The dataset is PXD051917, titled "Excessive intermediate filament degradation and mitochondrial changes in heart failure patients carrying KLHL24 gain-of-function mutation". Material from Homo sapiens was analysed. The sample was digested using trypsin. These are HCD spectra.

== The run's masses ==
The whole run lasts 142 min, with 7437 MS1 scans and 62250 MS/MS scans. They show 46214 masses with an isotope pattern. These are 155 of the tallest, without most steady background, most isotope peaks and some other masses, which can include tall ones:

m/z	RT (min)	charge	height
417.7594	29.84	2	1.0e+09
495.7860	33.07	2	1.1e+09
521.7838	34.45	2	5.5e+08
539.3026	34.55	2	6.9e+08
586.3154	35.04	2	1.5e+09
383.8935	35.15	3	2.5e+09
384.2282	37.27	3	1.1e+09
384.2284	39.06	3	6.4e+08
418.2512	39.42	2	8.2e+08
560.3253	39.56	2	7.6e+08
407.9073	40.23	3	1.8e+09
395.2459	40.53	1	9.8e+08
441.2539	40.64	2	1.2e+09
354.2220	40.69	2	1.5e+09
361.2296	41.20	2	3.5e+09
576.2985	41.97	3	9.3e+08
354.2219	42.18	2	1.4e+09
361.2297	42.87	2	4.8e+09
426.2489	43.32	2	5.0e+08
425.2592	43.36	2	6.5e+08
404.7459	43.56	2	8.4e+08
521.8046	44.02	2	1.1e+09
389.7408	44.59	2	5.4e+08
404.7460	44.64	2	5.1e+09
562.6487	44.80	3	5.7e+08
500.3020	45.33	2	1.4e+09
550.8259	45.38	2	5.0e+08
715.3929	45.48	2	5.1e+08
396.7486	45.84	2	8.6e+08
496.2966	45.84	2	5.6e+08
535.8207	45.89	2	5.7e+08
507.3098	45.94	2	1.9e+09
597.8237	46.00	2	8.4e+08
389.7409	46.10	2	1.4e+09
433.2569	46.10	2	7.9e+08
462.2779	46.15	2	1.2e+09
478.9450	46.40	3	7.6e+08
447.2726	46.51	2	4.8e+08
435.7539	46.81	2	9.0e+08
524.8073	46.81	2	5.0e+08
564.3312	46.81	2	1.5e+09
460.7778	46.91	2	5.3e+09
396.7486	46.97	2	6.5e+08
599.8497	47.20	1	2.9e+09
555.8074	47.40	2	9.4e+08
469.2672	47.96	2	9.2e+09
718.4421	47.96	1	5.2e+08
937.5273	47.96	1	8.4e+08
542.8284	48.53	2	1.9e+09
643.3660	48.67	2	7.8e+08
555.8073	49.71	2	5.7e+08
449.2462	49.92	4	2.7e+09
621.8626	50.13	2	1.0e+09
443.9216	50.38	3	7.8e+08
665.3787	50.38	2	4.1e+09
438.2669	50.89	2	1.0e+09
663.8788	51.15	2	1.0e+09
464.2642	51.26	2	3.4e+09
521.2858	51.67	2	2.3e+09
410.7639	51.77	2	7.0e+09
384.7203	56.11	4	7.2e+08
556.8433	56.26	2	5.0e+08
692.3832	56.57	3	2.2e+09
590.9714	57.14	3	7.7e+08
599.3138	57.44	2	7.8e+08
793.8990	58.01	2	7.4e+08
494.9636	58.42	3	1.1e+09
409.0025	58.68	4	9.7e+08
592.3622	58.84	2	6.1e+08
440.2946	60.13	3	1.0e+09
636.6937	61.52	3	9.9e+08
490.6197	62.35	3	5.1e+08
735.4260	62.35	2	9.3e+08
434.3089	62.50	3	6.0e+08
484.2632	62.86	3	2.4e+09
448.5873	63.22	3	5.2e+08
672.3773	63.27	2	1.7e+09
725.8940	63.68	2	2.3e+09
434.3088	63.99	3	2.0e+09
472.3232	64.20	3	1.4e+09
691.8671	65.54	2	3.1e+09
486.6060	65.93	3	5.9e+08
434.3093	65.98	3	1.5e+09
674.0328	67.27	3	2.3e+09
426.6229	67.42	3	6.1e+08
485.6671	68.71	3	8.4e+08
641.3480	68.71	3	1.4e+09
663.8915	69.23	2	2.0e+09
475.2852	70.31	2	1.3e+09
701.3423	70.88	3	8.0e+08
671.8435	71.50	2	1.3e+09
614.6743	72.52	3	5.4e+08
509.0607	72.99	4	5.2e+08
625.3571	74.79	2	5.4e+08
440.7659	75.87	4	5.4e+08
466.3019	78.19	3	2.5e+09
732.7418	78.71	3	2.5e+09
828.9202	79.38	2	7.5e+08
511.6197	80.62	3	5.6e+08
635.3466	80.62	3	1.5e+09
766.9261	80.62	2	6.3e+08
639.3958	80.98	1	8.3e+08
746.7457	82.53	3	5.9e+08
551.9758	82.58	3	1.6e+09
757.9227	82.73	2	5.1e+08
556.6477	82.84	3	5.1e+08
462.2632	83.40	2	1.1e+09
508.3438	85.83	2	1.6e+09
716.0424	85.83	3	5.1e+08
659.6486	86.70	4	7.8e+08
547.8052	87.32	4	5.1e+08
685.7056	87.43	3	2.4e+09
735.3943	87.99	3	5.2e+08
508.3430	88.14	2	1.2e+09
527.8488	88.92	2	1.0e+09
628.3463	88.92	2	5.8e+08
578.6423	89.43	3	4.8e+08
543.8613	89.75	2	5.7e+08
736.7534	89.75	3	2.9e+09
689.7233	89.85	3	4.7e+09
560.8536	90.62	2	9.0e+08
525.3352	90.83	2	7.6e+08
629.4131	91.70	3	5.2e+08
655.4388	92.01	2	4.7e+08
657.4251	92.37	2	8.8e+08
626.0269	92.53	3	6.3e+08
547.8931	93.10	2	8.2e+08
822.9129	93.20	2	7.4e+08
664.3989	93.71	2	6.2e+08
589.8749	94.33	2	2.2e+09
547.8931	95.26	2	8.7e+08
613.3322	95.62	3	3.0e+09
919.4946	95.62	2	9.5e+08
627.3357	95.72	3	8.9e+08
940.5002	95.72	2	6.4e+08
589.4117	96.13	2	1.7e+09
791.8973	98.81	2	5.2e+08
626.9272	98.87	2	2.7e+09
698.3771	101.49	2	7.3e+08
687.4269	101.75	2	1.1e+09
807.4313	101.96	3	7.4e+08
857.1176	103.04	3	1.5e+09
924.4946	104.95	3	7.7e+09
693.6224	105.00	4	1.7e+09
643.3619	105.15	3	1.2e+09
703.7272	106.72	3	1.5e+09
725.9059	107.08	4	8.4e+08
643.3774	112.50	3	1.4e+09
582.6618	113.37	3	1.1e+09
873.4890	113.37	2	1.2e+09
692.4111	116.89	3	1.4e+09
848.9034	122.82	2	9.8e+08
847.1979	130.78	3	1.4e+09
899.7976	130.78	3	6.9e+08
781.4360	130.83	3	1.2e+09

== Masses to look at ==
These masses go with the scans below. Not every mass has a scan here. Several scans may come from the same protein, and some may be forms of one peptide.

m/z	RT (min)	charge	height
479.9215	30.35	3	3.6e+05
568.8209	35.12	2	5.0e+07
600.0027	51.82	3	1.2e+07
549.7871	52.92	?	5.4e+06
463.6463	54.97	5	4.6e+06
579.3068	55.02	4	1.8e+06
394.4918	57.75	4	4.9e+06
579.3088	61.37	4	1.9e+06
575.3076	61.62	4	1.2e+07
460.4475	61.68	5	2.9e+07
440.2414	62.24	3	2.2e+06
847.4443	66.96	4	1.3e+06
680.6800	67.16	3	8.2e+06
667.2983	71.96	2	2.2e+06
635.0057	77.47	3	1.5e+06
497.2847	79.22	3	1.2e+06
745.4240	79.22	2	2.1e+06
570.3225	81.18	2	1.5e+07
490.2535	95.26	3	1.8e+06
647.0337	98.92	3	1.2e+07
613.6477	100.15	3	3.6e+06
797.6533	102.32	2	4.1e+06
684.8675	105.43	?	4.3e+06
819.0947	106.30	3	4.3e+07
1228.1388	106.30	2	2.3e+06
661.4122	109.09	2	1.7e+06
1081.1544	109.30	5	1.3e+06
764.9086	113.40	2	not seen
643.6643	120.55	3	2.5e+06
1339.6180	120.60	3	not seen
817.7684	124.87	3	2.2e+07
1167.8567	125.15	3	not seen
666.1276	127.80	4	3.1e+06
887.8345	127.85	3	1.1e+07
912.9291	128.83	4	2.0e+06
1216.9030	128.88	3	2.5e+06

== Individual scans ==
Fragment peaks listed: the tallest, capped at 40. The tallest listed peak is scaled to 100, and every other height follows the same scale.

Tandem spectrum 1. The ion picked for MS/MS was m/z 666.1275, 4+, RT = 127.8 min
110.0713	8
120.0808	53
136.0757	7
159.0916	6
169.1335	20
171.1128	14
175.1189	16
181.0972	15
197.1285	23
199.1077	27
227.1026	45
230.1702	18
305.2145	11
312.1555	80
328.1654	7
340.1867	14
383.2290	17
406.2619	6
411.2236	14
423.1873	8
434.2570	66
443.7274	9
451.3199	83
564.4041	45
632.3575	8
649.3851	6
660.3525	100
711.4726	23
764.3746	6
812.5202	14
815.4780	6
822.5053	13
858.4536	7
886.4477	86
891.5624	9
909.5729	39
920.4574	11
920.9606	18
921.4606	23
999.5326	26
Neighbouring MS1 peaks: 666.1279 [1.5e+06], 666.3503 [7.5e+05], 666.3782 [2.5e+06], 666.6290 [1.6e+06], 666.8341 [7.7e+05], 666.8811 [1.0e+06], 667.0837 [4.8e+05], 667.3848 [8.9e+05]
Peak annotations: Imm-F (120.08), internal PV-CO (169.13), internal PT-CO (171.11), internal PT-H2O (181.10), internal PV (197.13), internal PT (199.11), internal PE (227.10), cleaved tag (305.21), internal PVD (312.16), internal PEI (340.19), a1 (406.26), internal PVDV (411.22), b1 (434.26), y1 (451.32), y2 (564.40), a3 (632.36), b3 (660.35), y3 (711.47), y4 (812.52), a5 (858.45), b5 (886.45), y5-H2O (891.56), y5 (909.57), b6 (999.53)
Assignment: [+304.2071]-EPEPEIITEPVDVPTFLK[+304.2071]
Confidence in the match: confident
Source protein: Ankyrin repeat domain-containing protein 1 (ANKRD1, Q15327)

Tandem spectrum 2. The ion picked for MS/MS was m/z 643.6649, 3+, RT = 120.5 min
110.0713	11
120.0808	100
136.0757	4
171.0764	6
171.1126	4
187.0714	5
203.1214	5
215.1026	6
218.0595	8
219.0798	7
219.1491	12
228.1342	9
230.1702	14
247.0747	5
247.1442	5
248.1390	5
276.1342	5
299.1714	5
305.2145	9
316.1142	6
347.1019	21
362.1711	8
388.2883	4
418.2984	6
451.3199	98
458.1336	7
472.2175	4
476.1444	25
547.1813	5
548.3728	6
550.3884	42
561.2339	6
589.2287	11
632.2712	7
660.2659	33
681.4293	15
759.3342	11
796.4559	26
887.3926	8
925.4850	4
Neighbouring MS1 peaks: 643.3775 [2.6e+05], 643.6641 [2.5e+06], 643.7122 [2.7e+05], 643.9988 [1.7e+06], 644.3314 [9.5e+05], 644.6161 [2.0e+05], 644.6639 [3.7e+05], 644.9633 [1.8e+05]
Peak annotations: Imm-F (120.08), internal AV (171.11), internal GE (187.07), internal VD (215.10), b2 (218.06), internal DM-CO (219.08), internal FV-CO (219.15), internal VQ (228.13), internal DM (247.07), internal FV (247.14), internal QF-CO (248.14), internal QF (276.13), internal AVQ (299.17), cleaved tag (305.21), internal GEE (316.11), b3 (347.10), internal FVD (362.17), y1 (451.32), b4-H2O (458.13), b4 (476.14), y2 (550.39), a5 (561.23), b5 (589.23), a6 (632.27), b6 (660.27), y3 (681.43), b7 (759.33), y4 (796.46), b8 (887.39)
Assignment: C[+57.0215]GEEIAVQFVDMVK[+304.2071]
Confidence in the match: confident
Source protein: D-3-phosphoglycerate dehydrogenase (PHGDH, O43175)

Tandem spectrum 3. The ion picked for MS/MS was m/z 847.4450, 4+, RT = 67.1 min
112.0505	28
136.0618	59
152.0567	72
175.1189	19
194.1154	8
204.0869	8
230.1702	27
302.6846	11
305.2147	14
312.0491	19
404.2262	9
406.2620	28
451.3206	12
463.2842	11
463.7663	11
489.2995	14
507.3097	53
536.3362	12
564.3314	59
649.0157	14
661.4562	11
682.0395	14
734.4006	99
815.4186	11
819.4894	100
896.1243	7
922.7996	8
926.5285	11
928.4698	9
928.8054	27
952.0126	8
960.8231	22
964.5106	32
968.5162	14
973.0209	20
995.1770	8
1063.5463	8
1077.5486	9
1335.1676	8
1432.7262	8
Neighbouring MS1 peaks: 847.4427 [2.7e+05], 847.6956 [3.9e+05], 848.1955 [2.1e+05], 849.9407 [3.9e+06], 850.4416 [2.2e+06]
Peak annotations: y1 (175.12), cleaved tag (305.21), y3 (404.23), b1 (406.26), b2-H2O (489.30), b2 (507.31), y18+++ (649.02), y19+++ (682.04), y25+++ (896.12), b7 (926.53), y26+++ (928.47), y26+++ iso1 (928.81), y27+++ (960.82), y18-NH3++ (964.51), y9 (968.52), y18++ (973.02), b26+++ (995.18), y25-NH3++ (1335.17)
Assignment: [+304.2071]-TTPPPGAQC[+57.0215]EVPASPQRPSRPGALPEQTR
Confidence in the match: probable
Source protein: Polyadenylate-binding protein-interacting protein 1 (PAIP1, Q9H074)

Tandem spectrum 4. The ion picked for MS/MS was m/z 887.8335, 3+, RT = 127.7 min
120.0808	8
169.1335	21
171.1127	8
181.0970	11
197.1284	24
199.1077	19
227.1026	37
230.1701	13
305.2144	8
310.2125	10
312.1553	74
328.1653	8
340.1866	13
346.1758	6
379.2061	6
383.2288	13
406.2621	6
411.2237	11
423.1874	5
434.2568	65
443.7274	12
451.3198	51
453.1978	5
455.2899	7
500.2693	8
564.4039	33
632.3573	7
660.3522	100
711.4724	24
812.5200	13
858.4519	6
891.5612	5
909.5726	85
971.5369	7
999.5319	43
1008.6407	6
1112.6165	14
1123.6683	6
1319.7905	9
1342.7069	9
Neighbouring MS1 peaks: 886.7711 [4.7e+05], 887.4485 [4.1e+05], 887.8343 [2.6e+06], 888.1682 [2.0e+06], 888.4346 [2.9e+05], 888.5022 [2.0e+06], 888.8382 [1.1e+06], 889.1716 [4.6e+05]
The same neutral mass as scan 1, in a different charge state and at about the same time. The peaks in common include scan 1's b1, b3, b6, y1, y2, y3, y4 and y5.
Peak annotations: Imm-F (120.08), internal PV-CO (169.13), internal PT-CO (171.11), internal PT-H2O (181.10), internal PV (197.13), internal PT (199.11), internal PE (227.10), cleaved tag (305.21), internal PVD (312.16), internal PTF-H2O (328.17), internal PEI (340.19), internal PTF (346.18), a1 (406.26), internal PVDV (411.22), b1 (434.26), y1 (451.32), internal PEPE (453.20), y5++ (455.29), y2 (564.40), a3 (632.36), b3 (660.35), y3 (711.47), y4 (812.52), y5-H2O (891.56), y5 (909.57), a6 (971.54), b6 (999.53), y6 (1008.64), b7 (1112.62), y7 (1123.67), y9 (1319.79), b9 (1342.71)
Assignment: [+304.2071]-EPEPEIITEPVDVPTFLK[+304.2071]
Confidence in the match: confident
Source protein: Ankyrin repeat domain-containing protein 1 (ANKRD1, Q15327)

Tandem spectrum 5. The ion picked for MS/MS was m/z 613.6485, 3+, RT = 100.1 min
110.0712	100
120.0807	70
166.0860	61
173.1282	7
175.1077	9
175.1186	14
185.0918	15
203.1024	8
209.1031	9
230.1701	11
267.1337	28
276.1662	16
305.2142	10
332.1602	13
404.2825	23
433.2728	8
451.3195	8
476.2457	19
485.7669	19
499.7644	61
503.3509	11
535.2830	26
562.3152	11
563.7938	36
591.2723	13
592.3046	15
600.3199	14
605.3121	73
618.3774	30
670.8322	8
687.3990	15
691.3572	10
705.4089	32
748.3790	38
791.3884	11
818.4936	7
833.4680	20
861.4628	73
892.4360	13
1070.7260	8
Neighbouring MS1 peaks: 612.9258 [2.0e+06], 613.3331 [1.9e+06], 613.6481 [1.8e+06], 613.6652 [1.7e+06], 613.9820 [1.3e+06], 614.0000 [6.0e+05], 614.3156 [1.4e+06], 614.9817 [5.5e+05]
Peak annotations: Imm-H (110.07), Imm-F (120.08), y1 (166.09), internal TT-CO (175.11), internal TT-H2O (185.09), internal TT (203.10), internal HA (209.10), y2 (267.13), cleaved tag (305.21), b1 (433.27), b6++ (499.76), b7++ (535.28), b2 (562.32), b8++ (563.79), b9-H2O++ (605.31), b10-H2O++ (670.83), b3 (691.36), b4 (748.38), a5 (833.47), b5 (861.46)
Assignment: [+304.2071]-QEEGLHAGTMLTTF
Confidence in the match: confident
Source protein: Cadherin-2 (CDH2, P19022)

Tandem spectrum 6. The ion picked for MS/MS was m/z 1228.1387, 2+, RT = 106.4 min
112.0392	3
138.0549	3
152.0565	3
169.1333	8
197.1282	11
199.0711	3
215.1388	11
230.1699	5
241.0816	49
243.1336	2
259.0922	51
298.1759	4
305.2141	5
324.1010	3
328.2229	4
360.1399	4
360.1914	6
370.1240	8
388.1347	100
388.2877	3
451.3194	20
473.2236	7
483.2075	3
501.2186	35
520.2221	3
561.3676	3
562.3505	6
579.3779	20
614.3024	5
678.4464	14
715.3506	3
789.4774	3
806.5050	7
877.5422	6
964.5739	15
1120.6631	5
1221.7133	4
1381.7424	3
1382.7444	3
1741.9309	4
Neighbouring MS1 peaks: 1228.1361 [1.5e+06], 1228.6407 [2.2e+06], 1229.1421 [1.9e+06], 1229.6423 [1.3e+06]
Peak annotations: internal PV-CO (169.13), internal PV (197.13), internal IT (215.14), b2-H2O (241.08), internal EI (243.13), b2 (259.09), internal TPV (298.18), cleaved tag (305.21), internal YC[+57.0215] (324.10), internal IIT (328.22), a3 (360.14), internal PVY (360.19), b3-H2O (370.12), b3 (388.13), y1 (451.32), a4 (473.22), b4-H2O (483.21), b4 (501.22), internal PVYC[+57.0215] (520.22), y2-H2O (561.37), y2-NH3 (562.35), y2 (579.38), b5 (614.30), y3 (678.45), b6 (715.35), y4-NH3 (789.48), y4 (806.51), y5 (877.54), y6 (964.57), y8 (1120.66), y9 (1221.71), y10 (1381.74), y10 iso1 (1382.74)
Assignment: [+42.0106]-SEEIITPVYC[+57.0215]TGVSAQVQK[+304.2071]
Confidence in the match: confident
Source protein: Calpain-1 catalytic subunit (CAPN1, P07384)

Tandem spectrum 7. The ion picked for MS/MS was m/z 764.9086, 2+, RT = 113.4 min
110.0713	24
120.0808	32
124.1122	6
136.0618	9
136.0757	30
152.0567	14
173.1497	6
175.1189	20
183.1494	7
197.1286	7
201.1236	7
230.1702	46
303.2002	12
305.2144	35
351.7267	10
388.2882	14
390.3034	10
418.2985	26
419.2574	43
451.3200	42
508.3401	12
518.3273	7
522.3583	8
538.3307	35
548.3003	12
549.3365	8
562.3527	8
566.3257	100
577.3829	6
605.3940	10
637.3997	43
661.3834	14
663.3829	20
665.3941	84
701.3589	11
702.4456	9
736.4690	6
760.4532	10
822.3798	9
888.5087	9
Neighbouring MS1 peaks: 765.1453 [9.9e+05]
Peak annotations: no ion series assigned
Assignment: no confident match

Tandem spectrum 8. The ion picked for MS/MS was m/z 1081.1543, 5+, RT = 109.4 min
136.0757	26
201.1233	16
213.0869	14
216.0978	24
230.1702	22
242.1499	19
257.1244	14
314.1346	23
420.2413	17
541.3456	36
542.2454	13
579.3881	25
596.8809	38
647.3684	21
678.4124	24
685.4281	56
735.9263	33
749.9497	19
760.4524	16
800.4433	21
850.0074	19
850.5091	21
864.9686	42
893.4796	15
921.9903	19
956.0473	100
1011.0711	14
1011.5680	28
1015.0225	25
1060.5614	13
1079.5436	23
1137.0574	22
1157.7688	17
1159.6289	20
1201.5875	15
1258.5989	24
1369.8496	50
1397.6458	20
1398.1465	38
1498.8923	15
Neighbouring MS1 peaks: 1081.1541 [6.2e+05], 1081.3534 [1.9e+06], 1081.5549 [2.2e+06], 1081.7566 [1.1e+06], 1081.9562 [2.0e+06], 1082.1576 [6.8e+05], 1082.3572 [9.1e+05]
Peak annotations: Imm-Y (136.08), internal LS (201.12), internal PD (213.09), internal SQ (216.10), internal QL (242.15), internal QQ (257.12), internal PDT (314.13), b1 (420.24), y5 (541.35), internal PDTVE (542.25), y8++ (579.39), b5++ (596.88), b3 (647.37), b6++ (678.41), y10++ (685.43), b7++ (735.93), y11++ (749.95), b4 (760.45), b8++ (800.44), y13++ (850.01), y13++ iso1 (850.51), b9++ (864.97), b10++ (893.48), b11++ (921.99), y15++ (956.05), y16-H2O++ (1011.07), y16-NH3++ (1011.57), b13++ (1015.02), b14++ (1079.54), b15++ (1137.06), y8 (1157.77), b17++ (1258.60), y10 (1369.85), b19++ (1397.65), b19++ iso1 (1398.15), y11 (1498.89)
Assignment: [+304.2071]-DNILK[+304.2071]YDEEGGGEEDQDYDLSQLQQPDTVEPDAIK[+304.2071]PVGIR
Confidence in the match: confident
Source protein: Cadherin-2 (CDH2, P19022)

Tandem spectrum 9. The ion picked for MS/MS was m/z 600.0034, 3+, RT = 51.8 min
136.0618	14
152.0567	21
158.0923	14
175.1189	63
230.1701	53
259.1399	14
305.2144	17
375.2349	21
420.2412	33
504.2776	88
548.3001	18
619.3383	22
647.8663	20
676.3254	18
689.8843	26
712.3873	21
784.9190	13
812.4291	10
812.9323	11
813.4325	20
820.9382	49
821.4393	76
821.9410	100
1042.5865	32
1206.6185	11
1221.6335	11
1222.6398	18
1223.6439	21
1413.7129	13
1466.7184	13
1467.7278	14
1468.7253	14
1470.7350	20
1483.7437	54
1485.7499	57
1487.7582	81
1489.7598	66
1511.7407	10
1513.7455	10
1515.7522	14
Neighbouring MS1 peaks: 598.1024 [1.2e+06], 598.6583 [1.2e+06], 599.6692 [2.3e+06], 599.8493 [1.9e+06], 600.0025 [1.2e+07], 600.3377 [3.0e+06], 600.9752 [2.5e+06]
Peak annotations: y1-NH3 (158.09), y1 (175.12), y2-NH3 (259.14), cleaved tag (305.21), y3 (375.23), b1 (420.24), y4 (504.28), b2 (548.30), b3 (619.34), b7++ (647.87), y6 (676.33), y10++ (689.88), b8++ (712.39)
Assignment: [+304.2071]-DQAAK[+304.2071]GDEVTR
Confidence in the match: confident
Source protein: Polyadenylate-binding protein-interacting protein 1 (PAIP1, Q9H074)

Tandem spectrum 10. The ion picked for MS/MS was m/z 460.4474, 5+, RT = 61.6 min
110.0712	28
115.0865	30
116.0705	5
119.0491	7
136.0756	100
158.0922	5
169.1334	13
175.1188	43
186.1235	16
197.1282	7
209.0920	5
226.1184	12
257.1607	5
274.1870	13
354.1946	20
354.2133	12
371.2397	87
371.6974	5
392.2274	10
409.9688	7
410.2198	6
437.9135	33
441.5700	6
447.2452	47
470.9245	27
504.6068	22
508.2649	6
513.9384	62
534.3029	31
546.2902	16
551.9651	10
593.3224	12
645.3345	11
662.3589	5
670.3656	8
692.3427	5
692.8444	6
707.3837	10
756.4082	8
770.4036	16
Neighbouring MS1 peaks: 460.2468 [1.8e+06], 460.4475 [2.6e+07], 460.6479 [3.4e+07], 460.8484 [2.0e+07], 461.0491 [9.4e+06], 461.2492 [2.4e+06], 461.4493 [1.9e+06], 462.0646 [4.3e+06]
Peak annotations: Imm-H (110.07), Imm-Y (136.08), y1-NH3 (158.09), internal PV-CO (169.13), y1 (175.12), y3++ (186.12), internal PV (197.13), internal PQ (226.12), y2-NH3 (257.16), y2 (274.19), b3++ (354.19), y3-NH3 (354.21), y3 (371.24), y6-NH3++ (371.70), b8+++ (447.25), b9+++ (470.92), b10+++ (513.94), y4 (534.30), b11+++ (546.29), b7-NH3++ (593.32), y5-NH3 (645.33), y5 (662.36), b8++ (670.37), b3 (707.38), b10++ (770.40)
Assignment: [+304.2071]-RMDERPIHAEPQYPVR
Confidence in the match: confident
Source protein: Cadherin-2 (CDH2, P19022)

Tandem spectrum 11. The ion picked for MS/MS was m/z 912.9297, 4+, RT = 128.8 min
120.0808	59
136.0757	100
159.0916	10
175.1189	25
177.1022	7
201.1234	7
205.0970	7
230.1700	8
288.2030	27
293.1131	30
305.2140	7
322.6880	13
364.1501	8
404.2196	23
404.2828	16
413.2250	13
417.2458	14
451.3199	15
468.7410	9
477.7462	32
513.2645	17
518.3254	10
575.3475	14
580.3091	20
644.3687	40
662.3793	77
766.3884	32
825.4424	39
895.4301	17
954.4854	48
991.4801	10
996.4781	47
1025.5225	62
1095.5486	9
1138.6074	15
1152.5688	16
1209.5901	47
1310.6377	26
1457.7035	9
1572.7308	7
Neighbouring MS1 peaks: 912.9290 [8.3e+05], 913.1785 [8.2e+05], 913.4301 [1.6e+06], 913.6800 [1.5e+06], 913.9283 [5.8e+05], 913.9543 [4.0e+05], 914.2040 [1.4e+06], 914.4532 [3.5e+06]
Peak annotations: Imm-F (120.08), Imm-Y (136.08), Imm-W (159.09), y1 (175.12), internal GF-CO (177.10), internal LS (201.12), internal GF (205.10), y2 (288.20), internal YE (293.11), cleaved tag (305.21), internal YEA (364.15), b1 (404.28), y3 (417.25), b2 (518.33), b3 (575.35), y4 (580.31), b4-H2O (644.37), b4 (662.38), y5 (766.39), b5 (825.44), y6 (895.43), b6 (954.49), y7 (996.48), b7 (1025.52), y8 (1095.55), b8 (1138.61), y9 (1152.57), y10 (1209.59), y11 (1310.64), y12 (1457.70), y13 (1572.73)
Assignment: [+304.2071]-VNGSYEALSGGSTSEGFEDFTGGVTEWYELR
Confidence in the match: confident
Source protein: Calpain-1 catalytic subunit (CAPN1, P07384)

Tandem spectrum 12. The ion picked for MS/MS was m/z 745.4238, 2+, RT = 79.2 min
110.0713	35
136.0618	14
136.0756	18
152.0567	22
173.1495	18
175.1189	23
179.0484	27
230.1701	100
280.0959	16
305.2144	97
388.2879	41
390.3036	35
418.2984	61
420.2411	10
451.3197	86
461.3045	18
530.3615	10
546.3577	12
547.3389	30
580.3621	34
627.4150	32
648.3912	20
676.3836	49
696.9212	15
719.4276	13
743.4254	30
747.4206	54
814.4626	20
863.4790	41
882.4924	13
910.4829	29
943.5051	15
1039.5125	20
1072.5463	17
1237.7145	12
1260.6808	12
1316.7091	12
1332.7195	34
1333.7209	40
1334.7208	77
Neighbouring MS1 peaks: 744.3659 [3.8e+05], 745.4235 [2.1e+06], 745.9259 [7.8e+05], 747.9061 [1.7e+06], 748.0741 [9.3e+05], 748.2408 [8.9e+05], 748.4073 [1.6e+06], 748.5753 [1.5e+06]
Peak annotations: Imm-Y (136.08), cleaved tag (305.21), a1 (390.30), b1 (418.30), y1 (451.32), b2 (547.34), y2 (580.36), a3 (648.39), b3 (676.38), a4 (719.43), y3 (743.43), b4 (747.42), y4 (814.46), a5 (882.49), b5 (910.48), y5 (943.51), y6 (1072.55)
Assignment: [+304.2071]-LEEAYEK[+304.2071]
Confidence in the match: possible
Could also be: [+304.2071]-IEEAYEK[+304.2071], possible
Leucine and isoleucine cannot be told apart here.
Source protein: Polyadenylate-binding protein-interacting protein 1 (PAIP1, Q9H074) (or a close relative)

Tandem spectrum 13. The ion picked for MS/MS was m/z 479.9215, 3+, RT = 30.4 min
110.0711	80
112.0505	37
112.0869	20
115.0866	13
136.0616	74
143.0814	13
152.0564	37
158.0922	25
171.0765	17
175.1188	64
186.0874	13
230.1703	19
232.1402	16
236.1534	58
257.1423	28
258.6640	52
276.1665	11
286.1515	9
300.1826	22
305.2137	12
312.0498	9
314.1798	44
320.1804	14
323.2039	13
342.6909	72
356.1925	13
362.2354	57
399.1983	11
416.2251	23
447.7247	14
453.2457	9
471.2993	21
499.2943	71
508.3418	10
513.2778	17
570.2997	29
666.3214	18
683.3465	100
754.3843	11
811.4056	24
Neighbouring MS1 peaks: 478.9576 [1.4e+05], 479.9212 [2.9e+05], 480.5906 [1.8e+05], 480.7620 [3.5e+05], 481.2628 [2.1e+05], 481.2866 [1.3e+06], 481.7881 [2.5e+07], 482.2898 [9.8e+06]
Peak annotations: Imm-H (110.07), Imm-R-NH3 (112.09), internal P[+15.9949]G-CO (143.08), y1-NH3 (158.09), internal P[+15.9949]G (171.08), y1 (175.12), internal QG (186.09), y5++ (257.14), y3-NH3 (286.15), cleaved tag (305.21), b3++ (314.18), b4++ (342.69), b1 (362.24), y4-NH3 (399.20), y4 (416.23), a2 (471.30), b2 (499.29), y5 (513.28), y6 (570.30), y7-NH3 (666.32), y7 (683.35), y8 (754.38), y9 (811.41)
Assignment: [+304.2071]-GHQGAP[+15.9949]GPP[+15.9949]GAR
Confidence in the match: likely
Source protein: Collagen alpha-1(XXII) chain (COL22A1, Q8NFW1), if the peptide is right

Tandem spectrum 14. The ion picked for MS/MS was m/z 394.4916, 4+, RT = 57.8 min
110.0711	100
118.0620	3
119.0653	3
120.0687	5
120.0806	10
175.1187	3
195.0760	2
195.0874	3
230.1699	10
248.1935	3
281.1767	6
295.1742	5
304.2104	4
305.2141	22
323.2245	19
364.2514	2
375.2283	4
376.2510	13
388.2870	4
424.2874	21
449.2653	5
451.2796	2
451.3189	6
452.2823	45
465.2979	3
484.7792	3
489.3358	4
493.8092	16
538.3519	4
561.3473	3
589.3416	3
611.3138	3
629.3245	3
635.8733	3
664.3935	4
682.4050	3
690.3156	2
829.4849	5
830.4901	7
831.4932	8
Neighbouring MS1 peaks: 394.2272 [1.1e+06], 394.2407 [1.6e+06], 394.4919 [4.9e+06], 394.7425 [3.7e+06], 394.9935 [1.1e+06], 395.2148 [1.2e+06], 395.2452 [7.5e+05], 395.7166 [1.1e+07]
Peak annotations: no ion series assigned
Assignment: unidentified

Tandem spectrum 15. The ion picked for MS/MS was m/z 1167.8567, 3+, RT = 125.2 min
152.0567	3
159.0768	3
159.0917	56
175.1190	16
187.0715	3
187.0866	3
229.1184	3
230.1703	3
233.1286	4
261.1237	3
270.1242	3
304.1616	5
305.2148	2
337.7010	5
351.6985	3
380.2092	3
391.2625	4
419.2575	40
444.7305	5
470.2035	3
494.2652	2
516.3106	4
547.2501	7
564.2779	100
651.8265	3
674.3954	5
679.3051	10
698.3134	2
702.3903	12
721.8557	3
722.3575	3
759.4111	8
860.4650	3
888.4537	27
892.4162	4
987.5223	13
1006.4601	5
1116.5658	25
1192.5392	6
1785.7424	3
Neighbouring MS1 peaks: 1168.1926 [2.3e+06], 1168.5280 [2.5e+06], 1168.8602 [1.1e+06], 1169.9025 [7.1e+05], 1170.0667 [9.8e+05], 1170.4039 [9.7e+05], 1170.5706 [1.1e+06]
Peak annotations: internal TG (159.08), Imm-W (159.09), y1 (175.12), internal GE (187.07), internal EV (229.12), internal PY-CO (233.13), internal PY (261.12), y2 (304.16), cleaved tag (305.21), a1 (391.26), b1 (419.26), internal PWGE (470.20), b2 (516.31), y4-NH3 (547.25), y4 (564.28), a3 (674.40), y5 (679.31), internal PWGEVE (698.31), b3 (702.39), b4 (759.41), a5 (860.47), b5 (888.45), y7 (892.42), b6 (987.52), y8 (1006.46), b7 (1116.57), y9 (1192.54)
Assignment: [+304.2071]-NPWGEVEWTGAWSDSSSEWNNVDPYER
Confidence in the match: confident
Source protein: Calpain-1 catalytic subunit (CAPN1, P07384)

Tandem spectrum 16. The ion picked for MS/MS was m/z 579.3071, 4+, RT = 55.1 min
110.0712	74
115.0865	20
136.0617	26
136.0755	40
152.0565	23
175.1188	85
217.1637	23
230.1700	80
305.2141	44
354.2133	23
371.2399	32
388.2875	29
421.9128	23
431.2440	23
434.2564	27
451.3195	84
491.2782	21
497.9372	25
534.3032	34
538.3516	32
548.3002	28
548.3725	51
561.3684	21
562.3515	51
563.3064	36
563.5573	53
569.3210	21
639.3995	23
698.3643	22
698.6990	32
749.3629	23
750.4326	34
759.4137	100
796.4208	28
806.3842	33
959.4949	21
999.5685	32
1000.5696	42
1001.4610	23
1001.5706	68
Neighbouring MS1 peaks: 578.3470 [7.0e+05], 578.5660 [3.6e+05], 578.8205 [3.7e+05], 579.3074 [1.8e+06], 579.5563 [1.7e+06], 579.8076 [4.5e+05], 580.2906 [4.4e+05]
Against scan 10, this peptide measures about 16.00 Da heavier. Shared peaks include scan 10's y1, y3 and y4.
Peak annotations: Imm-H (110.07), Imm-Y (136.08), y1 (175.12), cleaved tag (305.21), y3-NH3 (354.21), y3 (371.24), y4 (534.30), precursor-CH4SO++++ (563.31), precursor-CH4SO++++ iso1 (563.56), y6 (759.41), y13++ (796.42), y8 (959.49)
Assignment: [+304.2071]-RM[+15.9949]DERPIHAEPQYPVR
Confidence in the match: probable
Source protein: Cadherin-2 (CDH2, P19022)

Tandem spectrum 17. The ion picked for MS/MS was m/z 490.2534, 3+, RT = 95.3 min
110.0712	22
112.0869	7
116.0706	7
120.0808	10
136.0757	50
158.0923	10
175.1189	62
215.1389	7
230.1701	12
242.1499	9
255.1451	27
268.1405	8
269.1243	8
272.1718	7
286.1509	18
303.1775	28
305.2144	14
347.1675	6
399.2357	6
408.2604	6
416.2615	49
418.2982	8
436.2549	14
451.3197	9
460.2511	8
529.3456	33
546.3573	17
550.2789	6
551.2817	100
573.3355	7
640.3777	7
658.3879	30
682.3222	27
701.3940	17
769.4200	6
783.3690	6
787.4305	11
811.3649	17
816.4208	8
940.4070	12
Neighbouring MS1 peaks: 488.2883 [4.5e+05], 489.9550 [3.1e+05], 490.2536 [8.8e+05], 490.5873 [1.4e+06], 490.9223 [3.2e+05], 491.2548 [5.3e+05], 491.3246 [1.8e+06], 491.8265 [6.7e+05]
Peak annotations: Imm-R-NH3 (112.09), y1-NH3 (158.09), y1 (175.12), internal IQ (242.15), y2-NH3 (286.15), y2 (303.18), cleaved tag (305.21), y3-NH3 (399.24), a1 (408.26), y3 (416.26), b1 (436.25), y4 (529.35), b2 (551.28), y5-H2O (640.38), y5 (658.39), b3 (682.32), y6-H2O (769.42), a4 (783.37), y6 (787.43), b4 (811.36), b5 (940.41)
Assignment: [+304.2071]-MDMEEIIQR
Confidence in the match: confident
Source protein: Polyadenylate-binding protein-interacting protein 1 (PAIP1, Q9H074)

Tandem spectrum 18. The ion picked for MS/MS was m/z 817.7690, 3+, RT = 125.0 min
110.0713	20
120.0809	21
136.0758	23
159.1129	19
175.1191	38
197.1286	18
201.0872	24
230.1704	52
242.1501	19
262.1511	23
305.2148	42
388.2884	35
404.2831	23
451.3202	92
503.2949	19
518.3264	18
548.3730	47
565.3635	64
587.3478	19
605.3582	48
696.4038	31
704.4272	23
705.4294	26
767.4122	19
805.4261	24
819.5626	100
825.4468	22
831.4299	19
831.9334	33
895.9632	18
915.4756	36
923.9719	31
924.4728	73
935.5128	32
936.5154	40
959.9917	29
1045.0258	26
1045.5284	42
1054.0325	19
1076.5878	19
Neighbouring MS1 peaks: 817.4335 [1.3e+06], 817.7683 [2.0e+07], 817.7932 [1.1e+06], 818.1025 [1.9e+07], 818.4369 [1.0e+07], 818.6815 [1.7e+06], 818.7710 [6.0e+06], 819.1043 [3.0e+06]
Peak annotations: y1 (175.12), internal GLA (242.15), y2 (262.15), cleaved tag (305.21), b1 (404.28), y4 (503.29), b2 (518.33), b3-H2O (587.35), b3 (605.36), b4 (704.43), y17++ (923.97), b7 (935.51)
Assignment: [+304.2071]-VNSVSSGLAEEDLETLLQSR
Confidence in the match: probable
Source protein: Citramalyl-CoA lyase, mitochondrial (CLYBL, Q8N0X4)

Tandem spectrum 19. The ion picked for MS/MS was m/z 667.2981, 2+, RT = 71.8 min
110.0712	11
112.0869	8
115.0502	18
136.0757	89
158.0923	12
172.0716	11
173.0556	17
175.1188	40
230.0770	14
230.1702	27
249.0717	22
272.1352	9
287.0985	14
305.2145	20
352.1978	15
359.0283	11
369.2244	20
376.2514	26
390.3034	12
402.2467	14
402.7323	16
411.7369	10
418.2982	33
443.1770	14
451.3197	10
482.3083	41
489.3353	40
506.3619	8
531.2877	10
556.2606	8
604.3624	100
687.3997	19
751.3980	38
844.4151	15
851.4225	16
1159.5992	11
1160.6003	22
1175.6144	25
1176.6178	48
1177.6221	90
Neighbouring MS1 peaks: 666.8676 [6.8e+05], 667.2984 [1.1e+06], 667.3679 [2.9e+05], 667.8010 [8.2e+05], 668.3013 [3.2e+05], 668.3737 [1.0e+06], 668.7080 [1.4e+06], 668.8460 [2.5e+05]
Peak annotations: Imm-Y (136.08), internal GGG (172.07), internal GGD (230.08), y2 (249.07), internal GGGD (287.10), cleaved tag (305.21), a1 (390.30), b1 (418.30), b2 (489.34), b3 (604.36), b4-CH4SO (687.40), b4 (751.40)
Assignment: [+304.2071]-LADM[+15.9949]YGGGDD
Confidence in the match: confident
Source protein: Cadherin-2 (CDH2, P19022)

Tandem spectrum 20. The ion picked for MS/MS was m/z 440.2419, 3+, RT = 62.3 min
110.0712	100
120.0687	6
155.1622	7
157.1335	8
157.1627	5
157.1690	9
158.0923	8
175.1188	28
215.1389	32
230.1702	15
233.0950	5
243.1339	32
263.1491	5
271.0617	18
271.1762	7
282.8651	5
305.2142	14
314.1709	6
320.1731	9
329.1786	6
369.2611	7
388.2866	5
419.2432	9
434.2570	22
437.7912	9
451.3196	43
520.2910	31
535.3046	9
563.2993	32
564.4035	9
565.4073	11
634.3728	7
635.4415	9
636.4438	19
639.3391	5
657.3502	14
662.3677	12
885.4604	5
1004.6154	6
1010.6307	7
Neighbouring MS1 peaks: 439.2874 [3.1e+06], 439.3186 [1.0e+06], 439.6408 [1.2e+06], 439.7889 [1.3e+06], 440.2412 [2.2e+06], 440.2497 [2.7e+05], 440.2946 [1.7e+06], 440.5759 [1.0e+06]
Peak annotations: Imm-H (110.07), y1-NH3 (158.09), y1 (175.12), internal TM (233.10), y2-NH3 (271.18), cleaved tag (305.21), y5-H2O++ (320.17), y5++ (329.18), y3 (419.24), b1 (434.26), y4 (520.29), a2 (535.30), b2 (563.30), a3 (634.37), y5-H2O (639.34), y5 (657.35), b3 (662.37), y7 (885.46)
Assignment: [+304.2071]-EEVHTMLR
Confidence in the match: confident
Source protein: Anaphase-promoting complex subunit 2 (ANAPC2, Q9UJX6)

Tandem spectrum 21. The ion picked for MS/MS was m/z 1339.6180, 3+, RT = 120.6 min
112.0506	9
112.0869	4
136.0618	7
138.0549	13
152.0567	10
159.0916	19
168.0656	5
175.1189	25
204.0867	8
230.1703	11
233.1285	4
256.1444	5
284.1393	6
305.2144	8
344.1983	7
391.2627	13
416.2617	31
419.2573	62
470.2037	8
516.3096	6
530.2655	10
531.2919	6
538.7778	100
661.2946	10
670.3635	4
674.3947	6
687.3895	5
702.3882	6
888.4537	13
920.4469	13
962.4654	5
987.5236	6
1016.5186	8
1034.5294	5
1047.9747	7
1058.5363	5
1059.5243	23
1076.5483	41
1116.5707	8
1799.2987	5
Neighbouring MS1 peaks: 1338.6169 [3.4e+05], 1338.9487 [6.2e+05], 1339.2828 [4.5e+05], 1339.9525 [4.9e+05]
Peak annotations: Imm-R-NH3 (112.09), Imm-W (159.09), y1 (175.12), internal PW-CO (256.14), internal PW (284.14), cleaved tag (305.21), y5++ (344.20), a1 (391.26), y3 (416.26), b1 (419.26), internal PWGE (470.20), b2 (516.31), y8-NH3++ (530.27), y4 (531.29), y8++ (538.78), internal PYERD (661.29), y5-NH3 (670.36), a3 (674.39), y5 (687.39), b3 (702.39), b5 (888.45), y7-NH3 (962.47), b6 (987.52), y17++ (1047.97), y8-H2O (1058.54), y8-NH3 (1059.52), y8 (1076.55), b7 (1116.57)
Assignment: [+304.2071]-NPWGEVEWTGAWSDSSSEWNNVDPYERDQLR selected as M+3
Confidence in the match: probable
Source protein: Calpain-1 catalytic subunit (CAPN1, P07384)

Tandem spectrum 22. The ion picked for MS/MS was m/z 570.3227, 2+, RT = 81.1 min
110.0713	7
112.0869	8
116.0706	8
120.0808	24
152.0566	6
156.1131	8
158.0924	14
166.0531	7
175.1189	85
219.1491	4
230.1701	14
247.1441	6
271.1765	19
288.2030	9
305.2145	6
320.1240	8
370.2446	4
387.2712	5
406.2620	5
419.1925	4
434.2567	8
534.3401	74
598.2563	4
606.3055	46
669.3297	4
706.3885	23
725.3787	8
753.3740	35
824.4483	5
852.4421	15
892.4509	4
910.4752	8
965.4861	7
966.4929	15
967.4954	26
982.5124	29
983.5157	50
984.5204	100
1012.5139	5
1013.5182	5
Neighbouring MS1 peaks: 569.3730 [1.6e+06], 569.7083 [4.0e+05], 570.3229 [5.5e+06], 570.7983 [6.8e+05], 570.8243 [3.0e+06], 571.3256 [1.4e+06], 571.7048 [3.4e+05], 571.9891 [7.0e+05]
Peak annotations: Imm-R-NH3 (112.09), Imm-F (120.08), y1-NH3 (158.09), y1 (175.12), internal FV-CO (219.15), internal FV (247.14), y2-NH3 (271.18), y2 (288.20), cleaved tag (305.21), internal GDF (320.12), y3-NH3 (370.24), y3 (387.27), a1 (406.26), internal GDFV (419.19), b1 (434.26), y4 (534.34), b3 (606.31), y6 (706.39), a4 (725.38), b4 (753.37), a5 (824.45), b5 (852.44)
Assignment: [+304.2071]-EGDFVLR
Confidence in the match: confident
Source protein: Calpain-1 catalytic subunit (CAPN1, P07384)

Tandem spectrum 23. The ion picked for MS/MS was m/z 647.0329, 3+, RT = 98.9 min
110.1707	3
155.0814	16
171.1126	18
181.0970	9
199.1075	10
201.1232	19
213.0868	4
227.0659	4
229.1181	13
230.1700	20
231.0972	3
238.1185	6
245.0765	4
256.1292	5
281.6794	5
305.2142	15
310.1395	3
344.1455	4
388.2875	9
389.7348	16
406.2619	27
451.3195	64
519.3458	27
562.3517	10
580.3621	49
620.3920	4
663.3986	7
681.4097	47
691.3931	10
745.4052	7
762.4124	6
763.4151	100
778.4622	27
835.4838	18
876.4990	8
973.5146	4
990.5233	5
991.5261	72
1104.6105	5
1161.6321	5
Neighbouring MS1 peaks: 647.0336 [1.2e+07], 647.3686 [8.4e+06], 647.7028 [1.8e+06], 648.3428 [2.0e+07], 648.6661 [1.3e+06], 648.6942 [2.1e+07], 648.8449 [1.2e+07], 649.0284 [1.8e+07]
Peak annotations: internal GP (155.08), internal LG (171.11), internal PT-H2O (181.10), internal PT (199.11), internal DI-CO (201.12), internal TE-H2O (213.09), internal ED-H2O (227.07), internal DI (229.12), internal TE (231.10), internal GPT-H2O (238.12), internal ED (245.08), internal GPT (256.13), y2-H2O++ (281.68), cleaved tag (305.21), internal DID (344.15), y4++ (389.73), b1 (406.26), y1 (451.32), b2 (519.35), y2-H2O (562.35), y2 (580.36), a3 (620.39), y3-H2O (663.40), y3 (681.41), b4-H2O (745.41), b4 (763.42), y4 (778.46), y5 (835.48), b5 (876.50), b6-H2O (973.51), b6 (991.53), b7 (1104.61), b8 (1161.63)
Assignment: [+304.2071]-TLEDIDLGPTEK[+304.2071]
Confidence in the match: confident
Source protein: Citramalyl-CoA lyase, mitochondrial (CLYBL, Q8N0X4)

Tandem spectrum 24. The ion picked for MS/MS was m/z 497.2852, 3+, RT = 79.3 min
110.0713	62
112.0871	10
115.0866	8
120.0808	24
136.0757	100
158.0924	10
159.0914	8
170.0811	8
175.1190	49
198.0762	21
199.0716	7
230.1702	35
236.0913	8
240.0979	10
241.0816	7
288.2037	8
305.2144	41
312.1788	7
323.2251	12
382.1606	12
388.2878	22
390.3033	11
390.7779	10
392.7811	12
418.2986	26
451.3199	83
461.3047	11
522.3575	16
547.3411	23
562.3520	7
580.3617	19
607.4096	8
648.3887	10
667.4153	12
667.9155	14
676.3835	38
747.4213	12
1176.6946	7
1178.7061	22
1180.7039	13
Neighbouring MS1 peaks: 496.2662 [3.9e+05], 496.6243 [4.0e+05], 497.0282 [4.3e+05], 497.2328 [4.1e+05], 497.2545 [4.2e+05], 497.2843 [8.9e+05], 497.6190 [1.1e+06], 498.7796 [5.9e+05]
Peak annotations: Imm-Y (136.08), cleaved tag (305.21), a1 (390.30), b1 (418.30), y1 (451.32), b2 (547.34), y2-H2O (562.35), y2 (580.36), a3 (648.39), b3 (676.38), b4 (747.42)
Assignment: [+304.2071]-LEEAYEK[+304.2071]
Confidence in the match: possible
Could also be: [+304.2071]-IEEAYEK[+304.2071], possible
Leucine and isoleucine cannot be told apart here.
Source protein: Polyadenylate-binding protein-interacting protein 1 (PAIP1, Q9H074) (or a close relative)

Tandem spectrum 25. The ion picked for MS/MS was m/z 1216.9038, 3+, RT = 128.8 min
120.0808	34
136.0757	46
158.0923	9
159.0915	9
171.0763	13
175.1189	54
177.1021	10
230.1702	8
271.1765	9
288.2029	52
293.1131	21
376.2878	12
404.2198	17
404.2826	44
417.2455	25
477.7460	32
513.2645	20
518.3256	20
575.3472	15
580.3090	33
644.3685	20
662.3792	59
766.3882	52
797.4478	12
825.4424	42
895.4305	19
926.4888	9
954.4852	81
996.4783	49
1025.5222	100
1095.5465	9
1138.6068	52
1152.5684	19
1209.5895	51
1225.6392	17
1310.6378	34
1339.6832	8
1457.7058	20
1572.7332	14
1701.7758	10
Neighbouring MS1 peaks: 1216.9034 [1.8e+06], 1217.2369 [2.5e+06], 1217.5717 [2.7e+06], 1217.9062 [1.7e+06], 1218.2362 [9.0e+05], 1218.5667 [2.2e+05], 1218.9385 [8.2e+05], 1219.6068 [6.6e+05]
The same neutral mass as scan 11, in a different charge state and at about the same time. Recurring here: scan 11's y6, y7, y8, y9, y10, y11, y12 and y13.
Peak annotations: Imm-F (120.08), Imm-Y (136.08), y1-NH3 (158.09), Imm-W (159.09), y1 (175.12), y2-NH3 (271.18), y2 (288.20), internal YE (293.11), a1 (376.29), b1 (404.28), y3 (417.25), b2 (518.33), b3 (575.35), y4 (580.31), b4-H2O (644.37), b4 (662.38), y5 (766.39), a5 (797.45), b5 (825.44), y6 (895.43), a6 (926.49), b6 (954.49), y7 (996.48), b7 (1025.52), y8 (1095.55), b8 (1138.61), y9 (1152.57), y10 (1209.59), b9 (1225.64), y11 (1310.64), b11 (1339.68), y12 (1457.71), y13 (1572.73), y14 (1701.78)
Assignment: [+304.2071]-VNGSYEALSGGSTSEGFEDFTGGVTEWYELR
Confidence in the match: confident
Source protein: Calpain-1 catalytic subunit (CAPN1, P07384)

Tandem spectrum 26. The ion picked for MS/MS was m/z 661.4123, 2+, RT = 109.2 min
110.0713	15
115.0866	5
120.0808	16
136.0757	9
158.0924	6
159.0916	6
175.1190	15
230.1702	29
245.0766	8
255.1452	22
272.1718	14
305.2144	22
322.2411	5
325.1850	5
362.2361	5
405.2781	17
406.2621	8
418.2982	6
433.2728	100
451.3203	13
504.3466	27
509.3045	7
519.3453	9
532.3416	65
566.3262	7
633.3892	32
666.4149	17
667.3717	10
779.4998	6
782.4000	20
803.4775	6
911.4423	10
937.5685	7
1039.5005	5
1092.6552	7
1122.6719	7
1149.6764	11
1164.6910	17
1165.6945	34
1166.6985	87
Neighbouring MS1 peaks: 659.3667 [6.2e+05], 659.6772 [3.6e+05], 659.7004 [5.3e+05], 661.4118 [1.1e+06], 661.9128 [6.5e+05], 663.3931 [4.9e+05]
Peak annotations: Imm-F (120.08), y1-NH3 (158.09), y1 (175.12), y2-NH3 (255.15), y2 (272.17), cleaved tag (305.21), b1 (406.26), b2 (519.35), b3 (666.41), b4 (779.50), y7 (803.48), b6 (937.57)
Assignment: [+304.2071]-TLFITGLPR
Confidence in the match: confident
Source protein: Mechanosensitive cation channel TMEM63A (TMEM63A, O94886)

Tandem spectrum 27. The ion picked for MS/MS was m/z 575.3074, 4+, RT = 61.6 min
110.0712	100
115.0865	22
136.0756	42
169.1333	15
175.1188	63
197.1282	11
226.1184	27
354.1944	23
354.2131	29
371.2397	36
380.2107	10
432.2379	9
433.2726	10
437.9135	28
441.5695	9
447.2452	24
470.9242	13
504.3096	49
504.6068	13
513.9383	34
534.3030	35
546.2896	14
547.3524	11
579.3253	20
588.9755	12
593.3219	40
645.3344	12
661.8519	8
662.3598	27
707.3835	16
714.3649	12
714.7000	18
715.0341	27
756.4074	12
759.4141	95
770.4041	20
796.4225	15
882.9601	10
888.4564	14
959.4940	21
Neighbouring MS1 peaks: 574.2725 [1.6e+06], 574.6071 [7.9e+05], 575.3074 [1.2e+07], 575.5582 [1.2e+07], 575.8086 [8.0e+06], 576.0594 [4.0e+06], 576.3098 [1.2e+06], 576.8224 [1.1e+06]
The same neutral mass as scan 10, in a different charge state and at about the same time. Shared peaks include that scan's b9+++, b10++, b10+++, b11+++, y1, y3, y4 and y5.
Peak annotations: Imm-H (110.07), Imm-Y (136.08), internal PV-CO (169.13), y1 (175.12), internal PV (197.13), internal PQ (226.12), b3++ (354.19), y3-NH3 (354.21), y3 (371.24), y6++ (380.21), b8+++ (447.25), b9+++ (470.92), b10+++ (513.94), y4 (534.30), b11+++ (546.29), b12+++ (588.98), b7-NH3++ (593.32), y5-NH3 (645.33), b8-NH3++ (661.85), y5 (662.36), b3 (707.38), y6 (759.41), b10++ (770.40), y13++ (796.42), b12++ (882.96), y7 (888.46), y8 (959.49)
Assignment: [+304.2071]-RMDERPIHAEPQYPVR
Confidence in the match: confident
Source protein: Cadherin-2 (CDH2, P19022)

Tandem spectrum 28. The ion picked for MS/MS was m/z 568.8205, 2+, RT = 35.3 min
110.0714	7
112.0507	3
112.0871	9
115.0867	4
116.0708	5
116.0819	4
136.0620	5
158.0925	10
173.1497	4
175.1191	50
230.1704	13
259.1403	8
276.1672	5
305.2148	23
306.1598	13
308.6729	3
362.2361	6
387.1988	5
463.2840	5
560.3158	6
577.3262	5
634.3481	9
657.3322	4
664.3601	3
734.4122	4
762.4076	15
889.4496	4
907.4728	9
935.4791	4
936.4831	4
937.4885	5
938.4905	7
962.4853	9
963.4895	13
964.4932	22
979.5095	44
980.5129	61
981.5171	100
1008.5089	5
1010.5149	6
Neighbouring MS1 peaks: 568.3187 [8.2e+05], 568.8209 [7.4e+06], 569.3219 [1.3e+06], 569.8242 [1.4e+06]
Peak annotations: Imm-R-NH3 (112.09), y1-NH3 (158.09), y1 (175.12), y2-NH3 (259.14), y2 (276.17), cleaved tag (305.21), b1 (362.24), b2 (463.28), y5 (560.32), b3 (577.33), b4 (634.35), y6-NH3 (657.33), a5 (734.41), b5 (762.41)
Assignment: [+304.2071]-GTNGQVTR
Confidence in the match: confident
Source protein: Polyadenylate-binding protein-interacting protein 1 (PAIP1, Q9H074)

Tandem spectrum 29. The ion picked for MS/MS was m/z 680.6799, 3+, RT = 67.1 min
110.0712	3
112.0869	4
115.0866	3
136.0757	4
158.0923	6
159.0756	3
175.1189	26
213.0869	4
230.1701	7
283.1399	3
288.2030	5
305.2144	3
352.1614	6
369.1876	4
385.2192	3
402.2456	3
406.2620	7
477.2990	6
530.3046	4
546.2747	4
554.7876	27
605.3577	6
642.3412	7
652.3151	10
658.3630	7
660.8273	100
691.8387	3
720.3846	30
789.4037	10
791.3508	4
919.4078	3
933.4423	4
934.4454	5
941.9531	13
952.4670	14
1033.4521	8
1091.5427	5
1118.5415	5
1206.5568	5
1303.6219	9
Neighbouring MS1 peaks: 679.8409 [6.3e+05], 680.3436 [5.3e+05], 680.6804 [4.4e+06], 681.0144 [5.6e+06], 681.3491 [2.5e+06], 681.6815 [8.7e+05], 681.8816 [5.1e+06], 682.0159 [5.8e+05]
Peak annotations: Imm-R-NH3 (112.09), Imm-Y (136.08), y1-NH3 (158.09), y1 (175.12), internal DP (213.09), y2 (288.20), cleaved tag (305.21), internal PDR (369.19), y3-NH3 (385.22), y3 (402.25), b1 (406.26), b2 (477.30), y4 (530.30), y8-NH3++ (546.27), y8++ (554.79), b3 (605.36), y10-NH3++ (652.32), y5 (658.36), y10++ (660.83), b9++ (691.84), b4 (720.38), y6 (789.40), internal PDRYMQ (791.35), y7 (952.47), y8-NH3 (1091.54), y10-NH3 (1303.62)
Assignment: [+304.2071]-TAQDPDRYMQQNIR
Confidence in the match: confident
Source protein: Cadherin-2 (CDH2, P19022)

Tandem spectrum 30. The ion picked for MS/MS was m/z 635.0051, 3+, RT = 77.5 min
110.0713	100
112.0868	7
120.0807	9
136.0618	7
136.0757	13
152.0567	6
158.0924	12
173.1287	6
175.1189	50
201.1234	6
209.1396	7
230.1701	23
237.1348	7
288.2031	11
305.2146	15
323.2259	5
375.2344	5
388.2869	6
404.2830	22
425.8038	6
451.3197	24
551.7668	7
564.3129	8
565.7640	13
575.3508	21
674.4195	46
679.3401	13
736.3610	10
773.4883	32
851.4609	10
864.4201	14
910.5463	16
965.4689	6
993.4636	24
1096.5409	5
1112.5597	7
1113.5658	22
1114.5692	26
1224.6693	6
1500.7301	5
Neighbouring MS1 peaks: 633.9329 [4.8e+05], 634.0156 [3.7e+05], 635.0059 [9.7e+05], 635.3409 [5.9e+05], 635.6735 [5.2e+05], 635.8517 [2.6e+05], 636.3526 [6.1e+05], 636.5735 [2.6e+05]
Peak annotations: Imm-H (110.07), Imm-R-NH3 (112.09), y1-NH3 (158.09), internal VT-CO (173.13), y1 (175.12), internal VT (201.12), internal HV-CO (209.14), internal HV (237.13), y2 (288.20), cleaved tag (305.21), y3 (375.23), b1 (404.28), b2 (564.31), b7++ (565.76), y5 (575.35), y6 (674.42), b3 (679.34), b4 (736.36), y7 (773.49), b5 (864.42), y8 (910.55), a6 (965.47), b6 (993.46), y11 (1224.67)
Assignment: [+304.2071]-VC[+57.0215]DGQEHVVTVSLR
Confidence in the match: confident
Source protein: Growth arrest-specific protein 6 (GAS6, Q14393)

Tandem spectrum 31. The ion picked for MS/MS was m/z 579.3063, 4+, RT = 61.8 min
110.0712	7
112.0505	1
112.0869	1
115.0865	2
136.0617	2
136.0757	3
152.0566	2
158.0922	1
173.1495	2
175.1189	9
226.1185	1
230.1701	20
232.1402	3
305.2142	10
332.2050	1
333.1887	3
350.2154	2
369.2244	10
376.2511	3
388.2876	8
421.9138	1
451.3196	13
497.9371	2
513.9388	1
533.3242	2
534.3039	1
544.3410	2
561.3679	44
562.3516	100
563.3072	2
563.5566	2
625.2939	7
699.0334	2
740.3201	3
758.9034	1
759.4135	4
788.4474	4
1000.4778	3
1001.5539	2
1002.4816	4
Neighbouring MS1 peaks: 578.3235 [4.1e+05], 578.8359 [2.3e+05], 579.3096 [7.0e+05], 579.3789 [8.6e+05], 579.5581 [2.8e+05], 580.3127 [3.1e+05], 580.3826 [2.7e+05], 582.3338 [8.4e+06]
Same precursor as scan 16, but 7 min later. Recurring here: that scan's y1, y4 and y6.
Peak annotations: Imm-H (110.07), Imm-R-NH3 (112.09), Imm-Y (136.08), y1-NH3 (158.09), y1 (175.12), cleaved tag (305.21), y4 (534.30), precursor-CH4SO++++ (563.31), precursor-CH4SO++++ iso1 (563.56), y6 (759.41)
Assignment: [+304.2071]-RM[+15.9949]DERPIHAEPQYPVR
Confidence in the match: possible
Source protein: Cadherin-2 (CDH2, P19022), if the peptide is right

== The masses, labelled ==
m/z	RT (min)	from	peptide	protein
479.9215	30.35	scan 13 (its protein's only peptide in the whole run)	[+304.2071]-GHQGAP[+15.9949]GPP[+15.9949]GAR (uncertain)	COL22A1, if the peptide is right (rests on one peptide)
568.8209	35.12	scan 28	[+304.2071]-GTNGQVTR	PAIP1
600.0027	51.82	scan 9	[+304.2071]-DQAAK[+304.2071]GDEVTR	PAIP1
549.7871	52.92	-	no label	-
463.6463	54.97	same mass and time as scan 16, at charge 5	[+304.2071]-RM[+15.9949]DERPIHAEPQYPVR	CDH2
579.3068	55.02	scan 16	[+304.2071]-RM[+15.9949]DERPIHAEPQYPVR	CDH2
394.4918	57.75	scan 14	no label	-
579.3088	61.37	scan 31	[+304.2071]-RM[+15.9949]DERPIHAEPQYPVR (uncertain)	CDH2, if the peptide is right
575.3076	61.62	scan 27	[+304.2071]-RMDERPIHAEPQYPVR	CDH2
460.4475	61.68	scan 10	[+304.2071]-RMDERPIHAEPQYPVR	CDH2
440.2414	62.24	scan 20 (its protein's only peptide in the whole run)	[+304.2071]-EEVHTMLR	ANAPC2 (rests on one peptide)
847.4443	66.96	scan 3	[+304.2071]-TTPPPGAQC[+57.0215]EVPASPQRPSRPGALPEQTR	PAIP1
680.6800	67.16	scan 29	[+304.2071]-TAQDPDRYMQQNIR	CDH2
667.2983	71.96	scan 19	[+304.2071]-LADM[+15.9949]YGGGDD	CDH2
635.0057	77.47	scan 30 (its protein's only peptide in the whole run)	[+304.2071]-VC[+57.0215]DGQEHVVTVSLR	GAS6 (rests on one peptide)
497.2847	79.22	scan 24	[+304.2071]-LEEAYEK[+304.2071] (I or L uncertain)	PAIP1 (or a close relative)
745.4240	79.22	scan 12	[+304.2071]-LEEAYEK[+304.2071] (I or L uncertain)	PAIP1 (or a close relative)
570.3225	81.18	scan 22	[+304.2071]-EGDFVLR	CAPN1
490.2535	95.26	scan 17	[+304.2071]-MDMEEIIQR	PAIP1
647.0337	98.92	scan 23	[+304.2071]-TLEDIDLGPTEK[+304.2071]	CLYBL
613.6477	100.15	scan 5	[+304.2071]-QEEGLHAGTMLTTF	CDH2
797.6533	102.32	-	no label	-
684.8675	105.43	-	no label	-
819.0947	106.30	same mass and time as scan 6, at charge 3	[+42.0106]-SEEIITPVYC[+57.0215]TGVSAQVQK[+304.2071]	CAPN1
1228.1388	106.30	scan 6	[+42.0106]-SEEIITPVYC[+57.0215]TGVSAQVQK[+304.2071]	CAPN1
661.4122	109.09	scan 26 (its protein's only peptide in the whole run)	[+304.2071]-TLFITGLPR	TMEM63A (rests on one peptide)
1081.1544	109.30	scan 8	[+304.2071]-DNILK[+304.2071]YDEEGGGEEDQDYDLSQLQQPDTVEPDAIK[+304.2071]PVGIR	CDH2
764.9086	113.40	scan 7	no label	-
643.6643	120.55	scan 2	C[+57.0215]GEEIAVQFVDMVK[+304.2071]	PHGDH
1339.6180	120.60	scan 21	[+304.2071]-NPWGEVEWTGAWSDSSSEWNNVDPYERDQLR selected as M+3	CAPN1
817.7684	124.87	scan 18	[+304.2071]-VNSVSSGLAEEDLETLLQSR	CLYBL
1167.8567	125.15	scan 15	[+304.2071]-NPWGEVEWTGAWSDSSSEWNNVDPYER	CAPN1
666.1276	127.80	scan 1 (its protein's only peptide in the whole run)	[+304.2071]-EPEPEIITEPVDVPTFLK[+304.2071]	ANKRD1 (rests on one peptide)
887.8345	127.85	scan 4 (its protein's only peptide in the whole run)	[+304.2071]-EPEPEIITEPVDVPTFLK[+304.2071]	ANKRD1 (rests on one peptide)
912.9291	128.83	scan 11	[+304.2071]-VNGSYEALSGGSTSEGFEDFTGGVTEWYELR	CAPN1
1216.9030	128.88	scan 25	[+304.2071]-VNGSYEALSGGSTSEGFEDFTGGVTEWYELR	CAPN1

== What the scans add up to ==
- Scans 3, 9, 12, 17, 24 and 28: 5 peptides of Polyadenylate-binding protein-interacting protein 1 (PAIP1, Q9H074). These scans cover residues 64-92, 254-264, 285-292, 340-348 and 462-468 of its 479 residues. 1 of the peptides could also come from a close relative.
- Scans 5, 8, 10, 16, 19, 27 and 29: 5 peptides of Cadherin-2 (CDH2, P19022). These scans cover residues 506-533, 768-823 and 897-906 of its 906 residues. Scan 31 may belong here too.
- Scans 6, 11, 15, 21, 22 and 25: 5 peptides of Calpain-1 catalytic subunit (CAPN1, P07384). These scans cover residues 2-20, 198-228, 296-326 and 506-512 of its 714 residues.
- Scans 18 and 23: 2 peptides of Citramalyl-CoA lyase, mitochondrial (CLYBL, Q8N0X4). These scans cover residues 93-104 and 108-127 of its 340 residues.